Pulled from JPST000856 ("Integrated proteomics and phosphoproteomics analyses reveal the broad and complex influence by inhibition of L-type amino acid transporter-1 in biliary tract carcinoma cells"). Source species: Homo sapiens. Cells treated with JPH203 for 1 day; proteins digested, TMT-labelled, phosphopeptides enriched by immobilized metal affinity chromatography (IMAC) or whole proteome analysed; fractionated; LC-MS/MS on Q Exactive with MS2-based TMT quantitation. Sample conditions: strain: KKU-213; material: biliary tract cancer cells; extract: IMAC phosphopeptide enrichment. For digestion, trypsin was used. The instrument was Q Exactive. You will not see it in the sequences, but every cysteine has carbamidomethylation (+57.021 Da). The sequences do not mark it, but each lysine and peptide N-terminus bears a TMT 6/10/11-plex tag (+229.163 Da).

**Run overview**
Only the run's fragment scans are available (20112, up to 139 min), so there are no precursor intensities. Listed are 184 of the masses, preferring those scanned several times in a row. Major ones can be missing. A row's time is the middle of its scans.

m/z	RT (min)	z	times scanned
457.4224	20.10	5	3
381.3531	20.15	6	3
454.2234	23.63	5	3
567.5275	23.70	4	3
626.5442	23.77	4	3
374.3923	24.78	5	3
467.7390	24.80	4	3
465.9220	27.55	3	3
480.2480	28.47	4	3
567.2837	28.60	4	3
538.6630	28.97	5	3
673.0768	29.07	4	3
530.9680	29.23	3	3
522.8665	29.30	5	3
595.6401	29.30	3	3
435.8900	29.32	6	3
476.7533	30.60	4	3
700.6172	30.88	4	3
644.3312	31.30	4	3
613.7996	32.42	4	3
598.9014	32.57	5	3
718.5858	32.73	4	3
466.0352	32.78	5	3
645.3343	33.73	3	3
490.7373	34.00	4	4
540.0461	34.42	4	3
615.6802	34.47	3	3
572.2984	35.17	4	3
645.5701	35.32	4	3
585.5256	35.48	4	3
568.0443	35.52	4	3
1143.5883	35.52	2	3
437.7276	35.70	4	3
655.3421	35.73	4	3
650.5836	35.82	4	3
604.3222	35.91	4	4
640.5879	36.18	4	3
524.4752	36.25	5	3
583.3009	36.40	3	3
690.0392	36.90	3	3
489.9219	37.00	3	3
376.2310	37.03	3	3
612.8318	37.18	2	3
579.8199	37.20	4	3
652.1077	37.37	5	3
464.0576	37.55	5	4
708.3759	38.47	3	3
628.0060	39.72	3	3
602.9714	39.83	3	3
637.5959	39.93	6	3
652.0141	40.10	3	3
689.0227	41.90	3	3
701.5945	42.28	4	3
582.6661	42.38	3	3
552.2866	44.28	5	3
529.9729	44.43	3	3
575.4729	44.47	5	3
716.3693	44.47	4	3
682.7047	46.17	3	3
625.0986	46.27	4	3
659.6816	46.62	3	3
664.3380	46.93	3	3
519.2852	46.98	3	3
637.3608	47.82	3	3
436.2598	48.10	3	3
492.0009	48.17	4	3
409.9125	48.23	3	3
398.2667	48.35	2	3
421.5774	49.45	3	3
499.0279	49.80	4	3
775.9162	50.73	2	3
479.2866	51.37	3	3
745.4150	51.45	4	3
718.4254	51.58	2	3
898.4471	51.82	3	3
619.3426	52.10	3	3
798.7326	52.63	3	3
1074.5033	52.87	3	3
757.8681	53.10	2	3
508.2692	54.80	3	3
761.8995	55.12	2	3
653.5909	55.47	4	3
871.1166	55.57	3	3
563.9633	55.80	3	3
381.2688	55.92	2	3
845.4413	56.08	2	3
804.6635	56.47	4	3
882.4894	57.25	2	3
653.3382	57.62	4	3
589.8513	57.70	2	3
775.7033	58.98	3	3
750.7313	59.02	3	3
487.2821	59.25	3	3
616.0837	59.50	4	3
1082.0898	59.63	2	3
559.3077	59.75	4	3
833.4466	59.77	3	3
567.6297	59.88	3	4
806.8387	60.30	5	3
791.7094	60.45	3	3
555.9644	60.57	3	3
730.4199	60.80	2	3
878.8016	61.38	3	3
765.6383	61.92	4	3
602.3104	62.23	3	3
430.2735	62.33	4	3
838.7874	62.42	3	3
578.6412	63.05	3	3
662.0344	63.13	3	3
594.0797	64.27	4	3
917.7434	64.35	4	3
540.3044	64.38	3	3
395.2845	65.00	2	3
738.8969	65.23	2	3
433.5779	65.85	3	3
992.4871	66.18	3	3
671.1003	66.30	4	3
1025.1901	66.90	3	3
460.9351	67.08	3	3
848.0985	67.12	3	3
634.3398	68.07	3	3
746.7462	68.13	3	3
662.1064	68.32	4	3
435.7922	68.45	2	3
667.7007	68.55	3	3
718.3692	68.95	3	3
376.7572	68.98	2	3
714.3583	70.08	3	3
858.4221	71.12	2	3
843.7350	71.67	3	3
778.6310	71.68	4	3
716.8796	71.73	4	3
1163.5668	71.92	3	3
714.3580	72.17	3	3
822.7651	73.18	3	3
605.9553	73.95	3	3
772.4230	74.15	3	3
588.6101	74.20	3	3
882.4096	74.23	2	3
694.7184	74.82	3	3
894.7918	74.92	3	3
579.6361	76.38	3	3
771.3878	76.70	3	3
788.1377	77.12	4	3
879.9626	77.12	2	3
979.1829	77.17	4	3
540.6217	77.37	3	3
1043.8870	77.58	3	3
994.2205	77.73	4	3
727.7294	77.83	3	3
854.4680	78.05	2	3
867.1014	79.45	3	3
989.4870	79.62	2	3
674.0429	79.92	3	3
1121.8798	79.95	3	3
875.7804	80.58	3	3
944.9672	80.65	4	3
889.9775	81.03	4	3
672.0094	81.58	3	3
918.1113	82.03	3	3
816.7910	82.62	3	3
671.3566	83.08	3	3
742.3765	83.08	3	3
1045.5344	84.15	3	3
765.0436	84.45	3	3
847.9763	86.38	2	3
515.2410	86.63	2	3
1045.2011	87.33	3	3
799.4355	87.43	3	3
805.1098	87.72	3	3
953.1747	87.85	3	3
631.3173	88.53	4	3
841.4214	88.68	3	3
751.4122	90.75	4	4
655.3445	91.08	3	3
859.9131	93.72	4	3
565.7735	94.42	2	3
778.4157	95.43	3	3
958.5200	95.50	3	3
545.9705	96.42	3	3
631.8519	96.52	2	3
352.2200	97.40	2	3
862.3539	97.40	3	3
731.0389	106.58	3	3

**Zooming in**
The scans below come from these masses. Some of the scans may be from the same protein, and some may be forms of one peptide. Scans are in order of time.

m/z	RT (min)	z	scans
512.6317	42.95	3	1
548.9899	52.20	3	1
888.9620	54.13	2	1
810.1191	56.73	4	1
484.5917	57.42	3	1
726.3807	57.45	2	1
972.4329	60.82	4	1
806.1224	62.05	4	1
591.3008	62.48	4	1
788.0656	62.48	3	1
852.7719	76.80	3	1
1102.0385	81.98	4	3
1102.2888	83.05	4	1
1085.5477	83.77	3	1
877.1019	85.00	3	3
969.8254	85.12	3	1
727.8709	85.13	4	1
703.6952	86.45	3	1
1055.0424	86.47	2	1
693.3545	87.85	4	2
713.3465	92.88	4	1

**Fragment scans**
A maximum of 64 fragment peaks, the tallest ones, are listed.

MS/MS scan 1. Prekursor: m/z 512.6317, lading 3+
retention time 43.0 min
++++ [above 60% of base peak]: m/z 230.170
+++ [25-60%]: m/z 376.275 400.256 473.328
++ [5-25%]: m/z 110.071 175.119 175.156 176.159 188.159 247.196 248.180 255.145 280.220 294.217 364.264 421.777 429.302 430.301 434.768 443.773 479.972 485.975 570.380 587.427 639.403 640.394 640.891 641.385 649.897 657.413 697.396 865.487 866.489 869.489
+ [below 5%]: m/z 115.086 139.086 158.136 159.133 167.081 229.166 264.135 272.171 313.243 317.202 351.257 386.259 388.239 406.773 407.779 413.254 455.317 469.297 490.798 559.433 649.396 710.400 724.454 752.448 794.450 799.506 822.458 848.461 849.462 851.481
First choice: KPDS[Phospho]PPK, high
Source protein: Remodeling and spacing factor 1 (RSF1, Q96T23)
Annotated peaks: cleaved tag at 230.170, b1++ at 294.217, y1 at 376.275, b3++ at 400.256, b4-H3PO4++ at 434.768, y2-H2O at 455.317, y2 at 473.328, prec-H3PO4+++ at 479.972, a1 at 559.433, y3 at 570.380, b1 at 587.427, y4-H3PO4 at 639.403, b3 at 799.506, y6-H3PO4 at 851.481

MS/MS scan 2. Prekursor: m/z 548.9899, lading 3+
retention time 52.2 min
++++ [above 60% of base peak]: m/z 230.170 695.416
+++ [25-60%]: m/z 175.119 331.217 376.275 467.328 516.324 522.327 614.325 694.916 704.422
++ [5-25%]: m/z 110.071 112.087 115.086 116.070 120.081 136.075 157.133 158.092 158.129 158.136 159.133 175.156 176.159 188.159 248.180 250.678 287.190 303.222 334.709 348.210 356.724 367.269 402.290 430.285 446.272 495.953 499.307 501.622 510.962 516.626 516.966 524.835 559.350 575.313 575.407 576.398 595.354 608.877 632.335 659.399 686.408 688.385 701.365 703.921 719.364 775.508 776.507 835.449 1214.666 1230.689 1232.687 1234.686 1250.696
First choice: TVS[Phospho]DSIKK, fairly high or TVSDS[Phospho]IKK, very low
Source protein: Isoform 2 of Talin-1 (TLN1, Q9Y490-2) (or a close relative)
Annotated peaks (top candidate): cleaved tag at 230.170, a1 at 303.222, b1 at 331.217, y2++ at 367.269, y1 at 376.275, a2 at 402.290, b2 at 430.285, y4++ at 467.328, b3-H3PO4 at 499.307, prec-H3PO4+++ at 516.324, y6-H3PO4++ at 559.350, b5-H3PO4 at 701.365

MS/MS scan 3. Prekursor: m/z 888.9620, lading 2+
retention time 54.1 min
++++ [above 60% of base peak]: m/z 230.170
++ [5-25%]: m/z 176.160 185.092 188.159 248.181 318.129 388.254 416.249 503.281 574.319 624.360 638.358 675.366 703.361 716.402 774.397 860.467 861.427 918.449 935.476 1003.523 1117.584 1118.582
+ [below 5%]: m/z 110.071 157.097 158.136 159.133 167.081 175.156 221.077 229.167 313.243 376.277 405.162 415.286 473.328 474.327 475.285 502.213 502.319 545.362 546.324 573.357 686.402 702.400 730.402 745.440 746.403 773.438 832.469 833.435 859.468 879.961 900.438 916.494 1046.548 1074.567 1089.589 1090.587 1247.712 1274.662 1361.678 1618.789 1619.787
First choice: WSAEASGKPSPSD, high
Source protein: Transport and Golgi organization protein 1 homolog (MIA3, Q5JRA6)
Annotated peaks: y2 at 221.077, cleaved tag at 230.170, y3 at 318.129, a1 at 388.254, y4 at 405.162, b1 at 416.249, a2 at 475.285, y5 at 502.213, internal SGK at 502.319, b2 at 503.281, a3 at 546.324, internal ASGK at 573.357, b3 at 574.319, b8++ at 638.358, a4 at 675.366, b4 at 703.361, b10++ at 730.402, a5 at 746.403, b5 at 774.397, a6 at 833.435, y6 at 859.468, b6 at 861.427, prec-H2O++ at 879.961, b7-H2O at 900.438, y7 at 916.494, b7 at 918.449, y8 at 1003.523, y9 at 1074.567, y12 at 1361.678

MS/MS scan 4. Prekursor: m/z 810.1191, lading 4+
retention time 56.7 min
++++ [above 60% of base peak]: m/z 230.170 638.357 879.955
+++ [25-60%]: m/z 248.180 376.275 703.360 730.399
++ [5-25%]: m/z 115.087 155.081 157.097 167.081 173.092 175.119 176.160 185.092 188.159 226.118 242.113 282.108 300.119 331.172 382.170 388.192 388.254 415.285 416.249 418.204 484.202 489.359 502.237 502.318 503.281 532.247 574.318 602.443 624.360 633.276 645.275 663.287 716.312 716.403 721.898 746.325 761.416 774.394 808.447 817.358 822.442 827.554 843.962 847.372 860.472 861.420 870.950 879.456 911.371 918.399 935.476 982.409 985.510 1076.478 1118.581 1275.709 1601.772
First choice: WSAEASGKPSPSDPGSGTATM[Oxidation]MNSSS[Phospho]R, low or WSAEASGKPSPSDPGSGTATM[Oxidation]MNSS[Phospho]SR, low or WSAEASGKPSPSDPGSGTATM[Oxidation]MNS[Phospho]SSR, very low
Source protein: Transport and Golgi organization protein 1 homolog (MIA3, Q5JRA6)
Annotated peaks (top candidate): internal PG at 155.081, internal PS-CO at 157.097, internal PS-H2O at 167.081, internal TA at 173.092, y1 at 175.119, internal PS at 185.092, cleaved tag at 230.170, internal PGS at 242.113, internal PSD-H2O at 282.108, internal PSD at 300.119, y3-H3PO4 at 331.172, a1 at 388.254, internal GK at 415.285, b1 at 416.249, y4-H3PO4 at 418.204, internal PSPSD at 484.202, internal SGK at 502.318, b2 at 503.281, y5-H3PO4 at 532.247, b3 at 574.318, b8++ at 638.357, y6-H3PO4 at 663.287, b4 at 703.360, b10++ at 730.399, b5 at 774.394, b12++ at 822.442, b6 at 861.420, b13-H2O++ at 870.950, b13++ at 879.955, y8-H3PO4 at 911.371, y9-H3PO4 at 982.409, b8 at 1275.709

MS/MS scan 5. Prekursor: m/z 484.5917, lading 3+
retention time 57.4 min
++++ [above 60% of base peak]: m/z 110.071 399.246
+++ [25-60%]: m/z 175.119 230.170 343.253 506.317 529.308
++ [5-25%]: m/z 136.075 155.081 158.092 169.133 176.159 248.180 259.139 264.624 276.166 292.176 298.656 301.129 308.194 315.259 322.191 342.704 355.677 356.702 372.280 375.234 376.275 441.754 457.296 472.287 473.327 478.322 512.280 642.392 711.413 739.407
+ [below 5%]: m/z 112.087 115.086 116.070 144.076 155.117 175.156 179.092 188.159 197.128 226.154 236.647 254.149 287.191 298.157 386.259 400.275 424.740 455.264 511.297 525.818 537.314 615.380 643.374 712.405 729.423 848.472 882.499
First choice: LYHS[Phospho]LGPVTR, high
Source protein: Ras-specific guanine nucleotide-releasing factor RalGPS2 (RALGPS2, Q86X27)
Annotated peaks: imm(H) at 110.071, imm(R-NH3) at 112.087, imm(Y) at 136.075, internal GP at 155.081, y1-NH3 at 158.092, internal PV-CO at 169.133, y1 at 175.119, internal PV at 197.128, cleaved tag at 230.170, y4++ at 236.647, internal GPV at 254.149, y2-NH3 at 259.139, y2 at 276.166, internal YH at 301.129, a1 at 315.259, b3++ at 322.191, b1 at 343.253, b4-H3PO4++ at 356.702, y3 at 375.234, y8-H3PO4++ at 424.740, b6-H3PO4++ at 441.754, y4-NH3 at 455.264, y4 at 472.287, a2 at 478.322, b2 at 506.317, y5-H2O at 511.297, y5-NH3 at 512.280, y5 at 529.308, a3 at 615.380, y6 at 642.392, b3 at 643.374, y7-H3PO4 at 711.413, y8-H3PO4 at 848.472, b6-H3PO4 at 882.499

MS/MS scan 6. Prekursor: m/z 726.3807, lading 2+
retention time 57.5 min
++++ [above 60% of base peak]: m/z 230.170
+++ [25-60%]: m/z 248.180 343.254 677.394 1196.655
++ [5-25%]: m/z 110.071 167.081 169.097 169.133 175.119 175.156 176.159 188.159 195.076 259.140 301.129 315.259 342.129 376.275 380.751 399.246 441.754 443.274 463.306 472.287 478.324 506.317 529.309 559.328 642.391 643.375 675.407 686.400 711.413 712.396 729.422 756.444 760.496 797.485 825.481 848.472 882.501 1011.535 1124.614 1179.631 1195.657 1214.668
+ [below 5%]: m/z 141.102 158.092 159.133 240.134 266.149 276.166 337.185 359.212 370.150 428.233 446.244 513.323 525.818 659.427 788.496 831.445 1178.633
The same neutral mass as scan 5, in a different charge state and at about the same time. Shared peaks include scan 5's b1, b2, b3, y1, y2, y4, y5 and y6.
First choice: LYHS[Phospho]LGPVTR, high
Source protein: Ras-specific guanine nucleotide-releasing factor RalGPS2 (RALGPS2, Q86X27)
Annotated peaks: imm(H) at 110.071, y1-NH3 at 158.092, y1 at 175.119, cleaved tag at 230.170, y2-NH3 at 259.140, y2 at 276.166, a1 at 315.259, b1 at 343.254, b6-H3PO4++ at 441.754, y4 at 472.287, a2 at 478.324, b2 at 506.317, y5 at 529.309, y6 at 642.391, b3 at 643.375, prec-H3PO4++ at 677.394, y7-H3PO4 at 711.413, b4-H3PO4 at 712.396, b5-H3PO4 at 825.481, y8-H3PO4 at 848.472, b6-H3PO4 at 882.501, y9-H3PO4 at 1011.535

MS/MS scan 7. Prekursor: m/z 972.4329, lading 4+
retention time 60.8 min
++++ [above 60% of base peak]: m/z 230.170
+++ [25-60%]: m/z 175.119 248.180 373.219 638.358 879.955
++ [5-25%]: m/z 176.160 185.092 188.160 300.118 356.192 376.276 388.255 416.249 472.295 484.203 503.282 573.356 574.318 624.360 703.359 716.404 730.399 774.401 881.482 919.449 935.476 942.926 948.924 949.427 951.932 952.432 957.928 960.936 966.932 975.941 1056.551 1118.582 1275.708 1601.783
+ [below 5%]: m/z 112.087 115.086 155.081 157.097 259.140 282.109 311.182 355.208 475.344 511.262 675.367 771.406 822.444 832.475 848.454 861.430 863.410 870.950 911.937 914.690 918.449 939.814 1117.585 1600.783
First choice: WSAEASGKPSPSDPGSGTATMMNSSS[Phospho]RGSS[Phospho]PTR, very low or WSAEASGKPSPSDPGSGTATMMNSS[Phospho]SRGSS[Phospho]PTR, very low or WSAEASGKPSPS[Phospho]DPGSGTATMMNSSSRGSS[Phospho]PTR, very low or WSAEASGKPSPSDPGSGTATMMNS[Phospho]SSRGSS[Phospho]PTR, very low
Source protein: Transport and Golgi organization protein 1 homolog (MIA3, Q5JRA6), if the peptide is right
Annotated peaks (top candidate): imm(R-NH3) at 112.087, y1 at 175.119, cleaved tag at 230.170, y2-NH3 at 259.140, internal PSD-H2O at 282.109, internal PSD at 300.118, y3-H2O at 355.208, y3-NH3 at 356.192, y3 at 373.219, a1 at 388.255, b1 at 416.249, internal PSPSD at 484.203, b2 at 503.282, internal ASGK at 573.356, b3 at 574.318, b8++ at 638.358, a4 at 675.367, b4 at 703.359, b10++ at 730.399, b5 at 774.401, b12++ at 822.444, b6 at 861.430, b13-H2O++ at 870.950, b13++ at 879.955, b7 at 918.449, b8 at 1275.708

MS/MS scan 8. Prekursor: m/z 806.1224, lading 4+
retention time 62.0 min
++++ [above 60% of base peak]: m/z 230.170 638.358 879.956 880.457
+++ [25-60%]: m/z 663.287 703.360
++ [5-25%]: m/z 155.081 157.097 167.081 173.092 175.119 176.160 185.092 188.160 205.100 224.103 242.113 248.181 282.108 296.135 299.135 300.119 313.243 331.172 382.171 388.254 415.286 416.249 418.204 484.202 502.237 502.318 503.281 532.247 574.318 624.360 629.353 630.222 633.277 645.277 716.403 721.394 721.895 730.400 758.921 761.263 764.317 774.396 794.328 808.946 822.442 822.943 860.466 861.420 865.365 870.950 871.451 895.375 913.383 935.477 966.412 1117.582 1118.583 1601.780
First choice: WSAEASGKPSPSDPGSGTATMMNSSS[Phospho]R, low or WSAEASGKPSPSDPGSGTATMMNSS[Phospho]SR, low or WSAEASGKPSPSDPGSGTATMMNS[Phospho]SSR, very low
Source protein: Transport and Golgi organization protein 1 homolog (MIA3, Q5JRA6)
Annotated peaks (top candidate): internal PG at 155.081, internal PS-CO at 157.097, internal PS-H2O at 167.081, internal TA at 173.092, y1 at 175.119, internal PS at 185.092, internal PGS-H2O at 224.103, cleaved tag at 230.170, internal PGS at 242.113, internal PSD-H2O at 282.108, internal PGSG at 299.135, internal PSD at 300.119, y3-H3PO4 at 331.172, a1 at 388.254, internal GK at 415.286, b1 at 416.249, y4-H3PO4 at 418.204, internal PSPSD at 484.202, internal SGK at 502.318, b2 at 503.281, y5-H3PO4 at 532.247, b3 at 574.318, b8-H2O++ at 629.353, y5 at 630.222, b8++ at 638.358, y6-H3PO4 at 663.287, b4 at 703.360, b10-H2O++ at 721.394, b10-H2O++ isotope at 721.895, b10++ at 730.400, y6 at 761.263, b5 at 774.396, y7-H3PO4 at 794.328, b12++ at 822.442, b12++ isotope at 822.943, b13-H2O++ at 870.950, b13-H2O++ isotope at 871.451, b13++ at 879.956, b13++ isotope at 880.457, y8-H3PO4 at 895.375, y9-H3PO4 at 966.412

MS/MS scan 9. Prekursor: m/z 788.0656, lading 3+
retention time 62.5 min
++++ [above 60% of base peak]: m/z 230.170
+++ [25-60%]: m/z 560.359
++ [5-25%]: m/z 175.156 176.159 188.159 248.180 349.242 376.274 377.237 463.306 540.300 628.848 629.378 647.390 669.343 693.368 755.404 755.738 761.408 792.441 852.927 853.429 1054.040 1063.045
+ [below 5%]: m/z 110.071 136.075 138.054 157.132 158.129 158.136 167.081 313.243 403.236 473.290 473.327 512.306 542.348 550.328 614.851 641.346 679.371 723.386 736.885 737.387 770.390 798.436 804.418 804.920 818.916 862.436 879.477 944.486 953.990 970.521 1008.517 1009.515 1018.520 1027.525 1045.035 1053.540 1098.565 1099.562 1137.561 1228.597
First choice: FYETKEESYS[Phospho]PSK, fairly high
Source protein: Remodeling and spacing factor 1 (RSF1, Q96T23)
Annotated peaks: imm(Y) at 136.075, cleaved tag at 230.170, a1 at 349.242, y1 at 376.274, b1 at 377.237, y2 at 463.306, a2 at 512.306, b2 at 540.300, y3-H2O at 542.348, y3 at 560.359, b6++ at 628.848, y4-H3PO4 at 629.378, a3 at 641.346, b3 at 669.343, b7++ at 693.368, b8++ at 736.885, b8++ isotope at 737.387, prec-H3PO4+++ at 755.404, prec-H3PO4+++ isotope at 755.738, b4 at 770.390, y5-H3PO4 at 792.441, y10-H3PO4++ at 798.436, b10-H3PO4++ at 852.927, b10-H3PO4++ isotope at 853.429, y6-H3PO4 at 879.477, y12-H3PO4++ at 944.486, y7-H3PO4 at 1008.517, y7-H3PO4 isotope at 1009.515, y8-H3PO4 at 1137.561

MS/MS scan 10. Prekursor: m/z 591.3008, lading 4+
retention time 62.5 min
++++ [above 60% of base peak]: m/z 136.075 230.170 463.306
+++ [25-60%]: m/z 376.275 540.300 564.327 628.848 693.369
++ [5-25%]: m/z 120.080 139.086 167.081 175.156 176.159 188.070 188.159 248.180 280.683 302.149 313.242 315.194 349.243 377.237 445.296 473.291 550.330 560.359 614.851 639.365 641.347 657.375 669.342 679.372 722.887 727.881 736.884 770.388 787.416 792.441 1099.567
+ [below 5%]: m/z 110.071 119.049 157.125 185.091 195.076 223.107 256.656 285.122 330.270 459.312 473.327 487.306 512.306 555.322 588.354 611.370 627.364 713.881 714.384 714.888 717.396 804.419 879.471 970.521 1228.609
Same neutral mass as scan 9, at another charge and at about the same time. Shared peaks include that scan's b3, b4, b6++, b7++, b8++, y1, y2 and y3.
First choice: FYETKEESYS[Phospho]PSK, high
Source protein: Remodeling and spacing factor 1 (RSF1, Q96T23)
Annotated peaks: imm(F) at 120.080, imm(Y) at 136.075, internal PS-H2O at 167.081, internal PS at 185.091, cleaved tag at 230.170, y3++ at 280.683, y4-H3PO4++ at 315.194, a1 at 349.243, y1 at 376.275, b1 at 377.237, y2-H2O at 445.296, internal TK at 459.312, y2 at 463.306, internal KE at 487.306, a2 at 512.306, b2 at 540.300, b5-H2O++ at 555.322, y3 at 560.359, b5++ at 564.327, internal ETK at 588.354, b6++ at 628.848, a3 at 641.347, b3 at 669.342, b7++ at 693.369, internal ETKE at 717.396, b8-H2O++ at 727.881, b8++ at 736.884, b4 at 770.388, y5-H3PO4 at 792.441, y6-H3PO4 at 879.471

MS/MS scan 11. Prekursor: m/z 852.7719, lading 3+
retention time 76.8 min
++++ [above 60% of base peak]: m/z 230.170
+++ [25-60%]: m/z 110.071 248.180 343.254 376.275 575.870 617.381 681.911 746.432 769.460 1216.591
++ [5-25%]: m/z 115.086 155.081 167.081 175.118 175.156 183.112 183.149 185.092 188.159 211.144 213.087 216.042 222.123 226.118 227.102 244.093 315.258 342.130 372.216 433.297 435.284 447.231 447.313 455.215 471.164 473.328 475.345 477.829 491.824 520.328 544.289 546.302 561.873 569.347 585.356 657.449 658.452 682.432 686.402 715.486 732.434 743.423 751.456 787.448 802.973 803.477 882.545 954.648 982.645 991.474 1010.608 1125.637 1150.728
First choice: IPEISIQDM[Oxidation]TAQVTS[Phospho]PSGK, fairly high or IPEISIQDM[Oxidation]TAQVT[Phospho]SPSGK, very low
Source protein: Filamin-A (FLNA, P21333)
Annotated peaks (top candidate): cleaved tag at 230.170, a1 at 315.258, b1 at 343.254, y1 at 376.275, y2 at 433.297, y3 at 520.328, b3 at 569.347, y4 at 617.381, b4 at 682.432, y5-H3PO4 at 686.402, b5-H2O at 751.456, b5 at 769.460, y6-H3PO4 at 787.448, b6 at 882.545, b7 at 1010.608, b8 at 1125.637

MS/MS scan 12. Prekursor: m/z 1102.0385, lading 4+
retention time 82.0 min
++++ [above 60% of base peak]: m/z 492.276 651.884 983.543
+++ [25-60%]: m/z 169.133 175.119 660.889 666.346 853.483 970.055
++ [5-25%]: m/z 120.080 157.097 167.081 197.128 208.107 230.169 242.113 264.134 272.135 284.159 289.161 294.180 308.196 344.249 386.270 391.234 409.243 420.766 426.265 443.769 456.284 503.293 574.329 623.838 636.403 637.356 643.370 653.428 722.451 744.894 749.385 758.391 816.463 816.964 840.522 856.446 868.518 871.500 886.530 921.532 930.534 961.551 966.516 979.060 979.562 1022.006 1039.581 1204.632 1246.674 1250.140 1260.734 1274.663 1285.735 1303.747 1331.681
First choice: RGPLSQN[Deamidated]GS[Phospho]FGPS[Phospho]PVSGGECSPPLTVEPPVRPLSATLNR, fairly high
Source protein: Transport and Golgi organization protein 1 homolog (MIA3, Q5JRA6)
Annotated peaks: imm(F) at 120.080, internal PV-CO at 169.133, y1 at 175.119, internal PV at 197.128, cleaved tag at 230.169, y2-NH3 at 272.135, internal PVS at 284.159, y2 at 289.161, internal PPV at 294.180, internal PPL at 308.196, b1 at 386.270, internal PPLT at 409.243, b2-NH3 at 426.265, b7++ at 492.276, y4 at 503.293, y5 at 574.329, b4-NH3 at 636.403, internal PPLTVE at 637.356, y12-H2O++ at 651.884, b4 at 653.428, y12++ at 660.889, b5-H2O at 722.451, y15-H2O++ at 816.463, y15-H2O++ isotope at 816.964, a6 at 840.522, y8-H2O at 853.483, b6 at 868.518, y8 at 871.500, y17-H2O++ at 921.532, y17++ at 930.534, b7-NH3 at 966.516, y18-H2O++ at 970.055, y18++ at 979.060, y18++ isotope at 979.562, b7 at 983.543, y12-NH3 at 1303.747

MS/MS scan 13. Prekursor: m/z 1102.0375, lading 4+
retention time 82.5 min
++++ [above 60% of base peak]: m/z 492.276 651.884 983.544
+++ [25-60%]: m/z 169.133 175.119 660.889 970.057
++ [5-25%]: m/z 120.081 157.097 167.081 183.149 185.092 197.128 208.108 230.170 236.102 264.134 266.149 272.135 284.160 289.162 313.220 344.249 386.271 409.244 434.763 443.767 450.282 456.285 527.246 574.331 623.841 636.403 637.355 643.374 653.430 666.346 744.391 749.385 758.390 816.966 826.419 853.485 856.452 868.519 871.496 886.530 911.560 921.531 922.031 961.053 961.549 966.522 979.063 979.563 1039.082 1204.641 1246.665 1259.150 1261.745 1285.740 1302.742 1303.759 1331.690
Same precursor as scan 12. A modification may sit on another residue here, which would move the fragments between the two sites. The peaks in common include scan 12's b7, b7++, y1, y2, y5, y8, y12++ and y18++.
First choice: RGPLSQN[Deamidated]GSFGPS[Phospho]PVS[Phospho]GGECSPPLTVEPPVRPLSATLNR, fairly high
Source protein: Transport and Golgi organization protein 1 homolog (MIA3, Q5JRA6)
Annotated peaks: imm(F) at 120.081, internal SP-CO at 157.097, internal SP-H2O at 167.081, internal PV-CO at 169.133, y1 at 175.119, internal SP at 185.092, internal PV at 197.128, cleaved tag at 230.170, y2-NH3 at 272.135, y2 at 289.162, b1 at 386.271, internal PPLT at 409.244, b6++ at 434.763, internal PPVR at 450.282, b7++ at 492.276, y5 at 574.331, b4-NH3 at 636.403, internal PPLTVE at 637.355, y12-H2O++ at 651.884, b4 at 653.430, y12++ at 660.889, b11++ at 666.346, b13-H3PO4++ at 749.385, y8-H2O at 853.485, b6 at 868.519, y8 at 871.496, y17-H2O++ at 921.531, y17-NH3++ at 922.031, b7-NH3 at 966.522, y18-H2O++ at 970.057, y18++ at 979.063, y18++ isotope at 979.563, b7 at 983.544, b11 at 1331.690

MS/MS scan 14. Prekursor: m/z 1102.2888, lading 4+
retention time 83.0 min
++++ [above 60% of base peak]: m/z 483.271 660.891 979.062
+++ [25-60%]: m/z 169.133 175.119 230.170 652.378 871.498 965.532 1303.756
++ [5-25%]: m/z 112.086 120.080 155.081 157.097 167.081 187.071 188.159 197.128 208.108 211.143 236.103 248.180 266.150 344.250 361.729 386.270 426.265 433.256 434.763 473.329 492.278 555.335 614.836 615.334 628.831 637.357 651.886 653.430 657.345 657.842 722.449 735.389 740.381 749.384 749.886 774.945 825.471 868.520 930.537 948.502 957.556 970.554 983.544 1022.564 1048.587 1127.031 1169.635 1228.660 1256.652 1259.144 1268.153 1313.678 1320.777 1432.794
First choice: RGPLSQN[Deamidated]GSFGPS[Phospho]PVS[Phospho]GGECSPPLTVEPPVRPLSATLNR with an M+1 precursor, medium or RGPLSQNGSFGPS[Phospho]PVSGGECS[Phospho]PPLTVEPPVRPLSATLNR with an M+2 precursor, very low
Source protein: Transport and Golgi organization protein 1 homolog (MIA3, Q5JRA6)
Annotated peaks (top candidate): imm(R-NH3) at 112.086, imm(F) at 120.080, internal GP at 155.081, internal PV-CO at 169.133, y1 at 175.119, internal GE at 187.071, internal PV at 197.128, internal PL at 211.143, cleaved tag at 230.170, b5-H2O++ at 361.729, b1 at 386.270, b2-NH3 at 426.265, b6++ at 434.763, b7-H2O++ at 483.271, b7++ at 492.278, b10-H2O++ at 628.831, internal PPLTVE at 637.357, y12-H2O++ at 651.886, y12-NH3++ at 652.378, b4 at 653.430, b11-H2O++ at 657.345, b11-H2O++ isotope at 657.842, y12++ at 660.891, b5-H2O at 722.449, b13-H3PO4++ at 749.384, b13-H3PO4++ isotope at 749.886, y14++ at 774.945, y15++ at 825.471, b6 at 868.520, y8 at 871.498, y17++ at 930.537, b7-H2O at 965.532, y18-NH3++ at 970.554, y18++ at 979.062, b7 at 983.544, b10-H2O at 1256.652, y12-NH3 at 1303.756, b11-H2O at 1313.678, y12 at 1320.777, y13-NH3 at 1432.794

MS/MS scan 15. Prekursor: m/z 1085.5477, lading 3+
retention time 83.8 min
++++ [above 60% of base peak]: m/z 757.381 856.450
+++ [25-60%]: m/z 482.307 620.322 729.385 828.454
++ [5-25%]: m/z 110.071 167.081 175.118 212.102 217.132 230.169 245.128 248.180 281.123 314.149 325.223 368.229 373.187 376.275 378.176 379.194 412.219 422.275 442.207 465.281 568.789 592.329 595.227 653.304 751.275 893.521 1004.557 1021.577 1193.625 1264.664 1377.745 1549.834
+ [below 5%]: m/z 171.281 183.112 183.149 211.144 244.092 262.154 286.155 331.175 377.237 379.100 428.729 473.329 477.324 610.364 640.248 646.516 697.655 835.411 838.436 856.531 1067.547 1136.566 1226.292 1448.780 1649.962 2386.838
First choice: FGGEHVPNS[Phospho]PFQVTALAGDQPSVQPPLR, high
Source protein: Filamin-A (FLNA, P21333)
Annotated peaks: imm(H) at 110.071, y1 at 175.118, internal PL-CO at 183.149, internal PL at 211.144, internal PN at 212.102, internal PF-CO at 217.132, cleaved tag at 230.169, internal DQ at 244.092, internal PF at 245.128, y3-NH3 at 368.229, internal PFQ at 373.187, b1 at 377.237, internal PNS[Phospho] at 379.100, b5++ at 379.194, internal QPSV at 412.219, b6++ at 428.729, y4-NH3 at 465.281, y4 at 482.307, b9-H3PO4++ at 568.789, a4 at 592.329, y5 at 610.364, b4 at 620.322, a5 at 729.385, internal PNS[Phospho]PFQ at 751.275, b5 at 757.381, a6 at 828.454, b6-H2O at 838.436, b6 at 856.450, y8 at 893.521, y9-NH3 at 1004.557, y9 at 1021.577, b8 at 1067.547, b9-H3PO4 at 1136.566, y11 at 1193.625, y12 at 1264.664, y13 at 1377.745, y14 at 1448.780, y15 at 1549.834

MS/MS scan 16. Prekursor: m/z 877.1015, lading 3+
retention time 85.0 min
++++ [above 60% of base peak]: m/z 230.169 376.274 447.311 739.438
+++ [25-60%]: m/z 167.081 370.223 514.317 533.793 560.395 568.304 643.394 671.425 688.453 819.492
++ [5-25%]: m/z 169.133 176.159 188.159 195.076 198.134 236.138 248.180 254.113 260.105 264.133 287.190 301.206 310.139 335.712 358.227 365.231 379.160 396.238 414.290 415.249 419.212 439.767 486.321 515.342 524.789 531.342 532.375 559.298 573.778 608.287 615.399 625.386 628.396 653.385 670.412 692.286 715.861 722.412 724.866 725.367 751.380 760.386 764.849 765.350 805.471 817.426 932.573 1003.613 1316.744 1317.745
First choice: GAGVRS[Phospho]PPDS[Phospho]PTDALMQLAK, high
Source protein: Isoform 2 of Talin-1 (TLN1, Q9Y490-2)
Annotated peaks: cleaved tag at 230.169, internal MQ at 260.105, b1 at 287.190, internal PPD at 310.139, b5++ at 335.712, b2 at 358.227, b6-H3PO4++ at 370.223, y1 at 376.274, b3 at 415.249, b6++ at 419.212, y2 at 447.311, a4 at 486.321, b4 at 514.317, b9-H3PO4++ at 524.789, y3 at 560.395, b9++ at 573.778, b10-H3PO4++ at 608.287, b5-NH3 at 653.385, b5 at 670.412, y4-NH3 at 671.425, y4 at 688.453, b6-H3PO4 at 739.438, b13-H3PO4++ at 764.849, b13-H3PO4++ isotope at 765.350, y5 at 819.492, y6 at 932.573, y7 at 1003.613, y10 at 1316.744, y10 isotope at 1317.745

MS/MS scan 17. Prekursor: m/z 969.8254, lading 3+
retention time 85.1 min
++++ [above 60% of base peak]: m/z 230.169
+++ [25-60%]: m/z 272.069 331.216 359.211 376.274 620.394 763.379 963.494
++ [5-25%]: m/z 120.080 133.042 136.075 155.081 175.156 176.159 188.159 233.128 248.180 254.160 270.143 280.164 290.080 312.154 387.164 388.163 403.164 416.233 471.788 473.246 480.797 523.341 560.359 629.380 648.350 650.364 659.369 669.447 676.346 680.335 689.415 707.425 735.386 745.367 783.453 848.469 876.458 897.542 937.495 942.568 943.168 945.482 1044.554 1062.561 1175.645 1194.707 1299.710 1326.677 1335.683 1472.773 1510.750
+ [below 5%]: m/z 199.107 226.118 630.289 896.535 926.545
First choice: EGPYSISVLYGDEEVPRS[Phospho]PFK, high
Source protein: Filamin-A (FLNA, P21333)
Annotated peaks: imm(F) at 120.080, imm(Y) at 136.075, internal GP at 155.081, cleaved tag at 230.169, internal PR at 254.160, a1 at 331.216, b1 at 359.211, y1 at 376.274, b2 at 416.233, y6-H3PO4++ at 471.788, y2 at 523.341, y3 at 620.394, a4 at 648.350, y9-H3PO4++ at 650.364, b4 at 676.346, y4-H3PO4 at 689.415, a5 at 735.386, b5-H2O at 745.367, b5 at 763.379, a6 at 848.469, b6 at 876.458, y6-H3PO4 at 942.568, b7-H2O at 945.482, b7 at 963.494, b8-H2O at 1044.554, b8 at 1062.561, b9 at 1175.645, y9-H3PO4 at 1299.710, b12 at 1510.750

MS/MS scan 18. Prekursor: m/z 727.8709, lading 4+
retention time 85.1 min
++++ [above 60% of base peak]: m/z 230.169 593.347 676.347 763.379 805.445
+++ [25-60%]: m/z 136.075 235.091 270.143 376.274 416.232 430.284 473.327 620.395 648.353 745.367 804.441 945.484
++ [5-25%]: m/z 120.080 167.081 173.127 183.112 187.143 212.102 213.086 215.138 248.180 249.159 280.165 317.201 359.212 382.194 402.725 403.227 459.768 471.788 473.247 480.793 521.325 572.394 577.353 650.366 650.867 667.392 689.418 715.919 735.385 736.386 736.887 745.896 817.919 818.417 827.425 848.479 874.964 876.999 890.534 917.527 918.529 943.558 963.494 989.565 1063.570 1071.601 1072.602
First choice: EGPYSISVLYGDEEVPRS[Phospho]PFK with an M+1 precursor, high
Source protein: Filamin-A (FLNA, P21333)
Annotated peaks: imm(F) at 120.080, imm(Y) at 136.075, cleaved tag at 230.169, b1 at 359.212, y1 at 376.274, b2 at 416.232, y6-H3PO4++ at 471.788, y7-H3PO4++ at 521.325, y3 at 620.395, a4 at 648.353, y9-H3PO4++ at 650.366, y9-H3PO4++ isotope at 650.867, b4 at 676.347, y4-H3PO4 at 689.418, a5 at 735.385, y11-H3PO4++ at 736.386, y11-H3PO4++ isotope at 736.887, b5-H2O at 745.367, b5 at 763.379, y12-H3PO4++ at 817.919, y12-H3PO4++ isotope at 818.417, b7-H2O at 945.484, b7 at 963.494

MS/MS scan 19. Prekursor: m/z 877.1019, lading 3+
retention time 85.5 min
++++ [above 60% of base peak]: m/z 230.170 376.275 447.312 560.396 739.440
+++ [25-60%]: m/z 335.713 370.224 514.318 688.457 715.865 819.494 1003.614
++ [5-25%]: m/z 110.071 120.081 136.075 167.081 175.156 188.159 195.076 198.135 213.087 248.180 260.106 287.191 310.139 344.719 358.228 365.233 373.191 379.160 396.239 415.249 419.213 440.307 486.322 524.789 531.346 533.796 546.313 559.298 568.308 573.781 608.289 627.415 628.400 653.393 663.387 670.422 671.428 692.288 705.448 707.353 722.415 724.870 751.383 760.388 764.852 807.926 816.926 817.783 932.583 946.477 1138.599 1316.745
The same precursor as scan 16. The peaks in common include scan 16's y1, y2, y3, y4, y5, y6, y7 and y10.
First choice: GAGVRS[Phospho]PPDS[Phospho]PTDALMQLAK, high
Source protein: Isoform 2 of Talin-1 (TLN1, Q9Y490-2)
Annotated peaks: internal PD at 213.087, cleaved tag at 230.170, internal MQ at 260.106, b1 at 287.191, internal PPD at 310.139, b5++ at 335.713, b2 at 358.228, b6-H3PO4++ at 370.224, internal LMQ at 373.191, y1 at 376.275, b3 at 415.249, b6++ at 419.213, y2 at 447.312, a4 at 486.322, b4 at 514.318, b9-H3PO4++ at 524.789, y3 at 560.396, b9++ at 573.781, b10-H3PO4++ at 608.289, b5-NH3 at 653.393, b5 at 670.422, y4-NH3 at 671.428, y4 at 688.457, b6-H3PO4 at 739.440, b13-H3PO4++ at 764.852, y5 at 819.494, y6 at 932.583, y7 at 1003.614, y10 at 1316.745

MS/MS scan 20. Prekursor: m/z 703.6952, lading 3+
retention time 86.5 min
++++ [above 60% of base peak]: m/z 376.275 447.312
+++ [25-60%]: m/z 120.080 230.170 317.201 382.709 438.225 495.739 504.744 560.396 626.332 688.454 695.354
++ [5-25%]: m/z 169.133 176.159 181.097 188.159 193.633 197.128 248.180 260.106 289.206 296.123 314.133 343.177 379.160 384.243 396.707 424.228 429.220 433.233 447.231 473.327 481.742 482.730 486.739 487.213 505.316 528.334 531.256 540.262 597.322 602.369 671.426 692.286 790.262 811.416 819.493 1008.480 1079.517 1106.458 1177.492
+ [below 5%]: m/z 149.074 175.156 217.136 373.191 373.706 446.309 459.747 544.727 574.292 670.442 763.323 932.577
Against scan 16, the neutral mass is about 520.22 Da lighter. Recurring here: scan 16's y1, y2, y3, y4, y5 and y6.
First choice: SPPDS[Phospho]PTDALMQLAK, high
Source protein: Isoform 2 of Talin-1 (TLN1, Q9Y490-2)
Annotated peaks: cleaved tag at 230.170, internal MQ at 260.106, a1 at 289.206, internal PTD-H2O at 296.123, internal PTD at 314.133, b1 at 317.201, internal LMQ at 373.191, y1 at 376.275, y2 at 447.312, y3 at 560.396, b4 at 626.332, y4-H2O at 670.442, y4-NH3 at 671.426, y4 at 688.454, b5-H3PO4 at 695.354, y5 at 819.493, y6 at 932.577, b8-H3PO4 at 1008.480, b9-H3PO4 at 1079.517, b8 at 1106.458, b9 at 1177.492

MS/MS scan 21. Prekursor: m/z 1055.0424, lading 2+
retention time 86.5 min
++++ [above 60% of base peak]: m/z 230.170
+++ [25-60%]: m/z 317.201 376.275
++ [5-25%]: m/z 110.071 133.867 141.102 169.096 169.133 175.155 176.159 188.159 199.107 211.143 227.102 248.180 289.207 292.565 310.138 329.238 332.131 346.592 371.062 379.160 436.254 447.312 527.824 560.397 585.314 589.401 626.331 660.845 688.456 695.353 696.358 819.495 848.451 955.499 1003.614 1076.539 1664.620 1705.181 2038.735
Same neutral mass as scan 20, at another charge and at about the same time. Shared peaks include scan 20's b1, b4, y1, y2, y3, y4 and y5.
First choice: SPPDS[Phospho]PTDALMQLAK, fairly high or SPPDSPT[Phospho]DALMQLAK, very low
Source protein: Isoform 2 of Talin-1 (TLN1, Q9Y490-2)
Annotated peaks (top candidate): cleaved tag at 230.170, a1 at 289.207, internal PPD at 310.138, b1 at 317.201, y1 at 376.275, y2 at 447.312, y3 at 560.397, b4 at 626.331, y4 at 688.456, b5-H3PO4 at 695.353, y5 at 819.495, y7 at 1003.614

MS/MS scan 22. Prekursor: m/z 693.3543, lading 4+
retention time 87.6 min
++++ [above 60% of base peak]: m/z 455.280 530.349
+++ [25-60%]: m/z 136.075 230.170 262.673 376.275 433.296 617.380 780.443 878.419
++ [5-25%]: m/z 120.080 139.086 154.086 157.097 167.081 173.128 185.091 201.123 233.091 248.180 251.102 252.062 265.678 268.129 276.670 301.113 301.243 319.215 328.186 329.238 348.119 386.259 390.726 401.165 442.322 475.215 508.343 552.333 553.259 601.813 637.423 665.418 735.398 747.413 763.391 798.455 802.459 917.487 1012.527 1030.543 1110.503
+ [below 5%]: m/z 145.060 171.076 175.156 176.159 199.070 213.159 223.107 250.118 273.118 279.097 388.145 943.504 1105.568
First choice: VGS[Phospho]PLDYSLVDLPSTN[Deamidated]GQSPGK, fairly high
Source protein: Remodeling and spacing factor 1 (RSF1, Q96T23)
Annotated peaks: imm(Y) at 136.075, internal PS-CO at 157.097, internal PS-H2O at 167.081, internal SL-CO at 173.128, internal PS at 185.091, internal SL at 201.123, internal LV at 213.159, internal YS-CO at 223.107, cleaved tag at 230.170, internal YS-H2O at 233.091, internal YS at 251.102, y3++ at 265.678, internal GQS at 273.118, internal DY at 279.097, internal N[Deamidated]GQ at 301.113, a1 at 301.243, internal LVD at 328.186, b1 at 329.238, y1 at 376.275, b2 at 386.259, internal N[Deamidated]GQS at 388.145, internal PSTN[Deamidated] at 401.165, y2 at 433.296, b3-H3PO4 at 455.280, y3 at 530.349, b4-H3PO4 at 552.333, b3 at 553.259, y10++ at 601.813, y4 at 617.380, b5-H3PO4 at 665.418, a5 at 735.398, b5 at 763.391, b6-H3PO4 at 780.443, y6 at 802.459, b6 at 878.419, y7 at 917.487, b7-H3PO4 at 943.504, b8-H3PO4 at 1030.543, y9 at 1105.568, b8-H2O at 1110.503

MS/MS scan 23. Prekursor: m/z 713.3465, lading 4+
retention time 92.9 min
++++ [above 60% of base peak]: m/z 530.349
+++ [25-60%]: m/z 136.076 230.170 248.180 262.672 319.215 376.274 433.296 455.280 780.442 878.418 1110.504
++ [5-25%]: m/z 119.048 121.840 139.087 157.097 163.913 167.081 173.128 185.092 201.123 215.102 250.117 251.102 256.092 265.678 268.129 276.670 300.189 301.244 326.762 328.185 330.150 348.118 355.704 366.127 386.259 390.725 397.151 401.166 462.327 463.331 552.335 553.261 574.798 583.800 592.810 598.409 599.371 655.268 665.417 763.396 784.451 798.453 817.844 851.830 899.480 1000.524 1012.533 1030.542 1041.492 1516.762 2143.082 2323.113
First choice: VGS[Phospho]PLDYSLVDLPSTNGQS[Phospho]PGK with an M+1 precursor, high
Source protein: Remodeling and spacing factor 1 (RSF1, Q96T23)
Annotated peaks: imm(Y) at 136.076, internal PS-CO at 157.097, internal PS-H2O at 167.081, internal SL-CO at 173.128, internal PS at 185.092, internal SL at 201.123, internal VD at 215.102, cleaved tag at 230.170, internal YS at 251.102, y3++ at 265.678, y4-H3PO4++ at 300.189, a1 at 301.244, internal LVD at 328.185, internal DYS-H2O at 348.118, internal DYS at 366.127, y1 at 376.274, b2 at 386.259, y2 at 433.296, b3-H3PO4 at 455.280, y3 at 530.349, b4-H3PO4 at 552.335, b3 at 553.261, y4-H3PO4 at 599.371, b5-H3PO4 at 665.417, b5 at 763.396, b6-H3PO4 at 780.442, y6-H3PO4 at 784.451, b6 at 878.418, b8-H3PO4 at 1030.542, b7 at 1041.492, b8-H2O at 1110.504

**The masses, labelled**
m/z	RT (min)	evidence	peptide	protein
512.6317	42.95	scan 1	KPDS[Phospho]PPK	RSF1
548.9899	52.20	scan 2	TVS[Phospho]DSIKK (site uncertain)	TLN1 (or a close relative)
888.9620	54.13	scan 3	WSAEASGKPSPSD	MIA3
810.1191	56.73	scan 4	WSAEASGKPSPSDPGSGTATM[Oxidation]MNSSS[Phospho]R (site uncertain)	MIA3
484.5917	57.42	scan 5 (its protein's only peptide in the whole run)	LYHS[Phospho]LGPVTR	RALGPS2 (rests on one peptide)
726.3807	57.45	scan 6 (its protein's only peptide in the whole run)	LYHS[Phospho]LGPVTR	RALGPS2 (rests on one peptide)
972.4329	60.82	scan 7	WSAEASGKPSPSDPGSGTATMMNSSS[Phospho]RGSS[Phospho]PTR (only a guess)	MIA3, if the peptide is right
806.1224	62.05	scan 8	WSAEASGKPSPSDPGSGTATMMNSSS[Phospho]R (site uncertain)	MIA3
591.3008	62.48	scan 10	FYETKEESYS[Phospho]PSK	RSF1
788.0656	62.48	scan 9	FYETKEESYS[Phospho]PSK	RSF1
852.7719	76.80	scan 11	IPEISIQDM[Oxidation]TAQVTS[Phospho]PSGK (site uncertain)	FLNA
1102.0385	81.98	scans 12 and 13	RGPLSQN[Deamidated]GSFGPS[Phospho]PVS[Phospho]GGECSPPLTVEPPVRPLSATLNR	MIA3
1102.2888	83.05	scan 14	RGPLSQN[Deamidated]GSFGPS[Phospho]PVS[Phospho]GGECSPPLTVEPPVRPLSATLNR with an M+1 precursor (modification uncertain)	MIA3
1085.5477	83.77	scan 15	FGGEHVPNS[Phospho]PFQVTALAGDQPSVQPPLR	FLNA
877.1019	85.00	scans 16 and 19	GAGVRS[Phospho]PPDS[Phospho]PTDALMQLAK	TLN1
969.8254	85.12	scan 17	EGPYSISVLYGDEEVPRS[Phospho]PFK	FLNA
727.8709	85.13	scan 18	EGPYSISVLYGDEEVPRS[Phospho]PFK with an M+1 precursor	FLNA
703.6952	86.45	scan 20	SPPDS[Phospho]PTDALMQLAK	TLN1
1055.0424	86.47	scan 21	SPPDS[Phospho]PTDALMQLAK (site uncertain)	TLN1
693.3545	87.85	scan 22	VGS[Phospho]PLDYSLVDLPSTN[Deamidated]GQSPGK	RSF1
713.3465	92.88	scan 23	VGS[Phospho]PLDYSLVDLPSTNGQS[Phospho]PGK with an M+1 precursor	RSF1

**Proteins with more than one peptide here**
- Scans 1, 9, 10, 22 and 23: 3 peptides of Remodeling and spacing factor 1 (RSF1, Q96T23). These scans cover residues 464-476, 745-751 and 1357-1378 of its 1441 residues.
- Scans 2, 16, 19, 20 and 21: 3 peptides of Isoform 2 of Talin-1 (TLN1, Q9Y490-2). These scans cover residues 671-690 and 1656-1663 of its 2558 residues. 1 of the peptides could also come from a close relative.
- Scans 3, 4, 8, 12, 13 and 14: 3 peptides of Transport and Golgi organization protein 1 homolog (MIA3, Q5JRA6). These scans cover residues 1658-1696 and 1716-1742 of its 1907 residues. Scan 7 may belong here too.
- Scans 11, 15, 17 and 18: 3 peptides of Filamin-A (FLNA, P21333). These scans cover residues 1516-1536, 1726-1753 and 2166-2184 of its 2647 residues.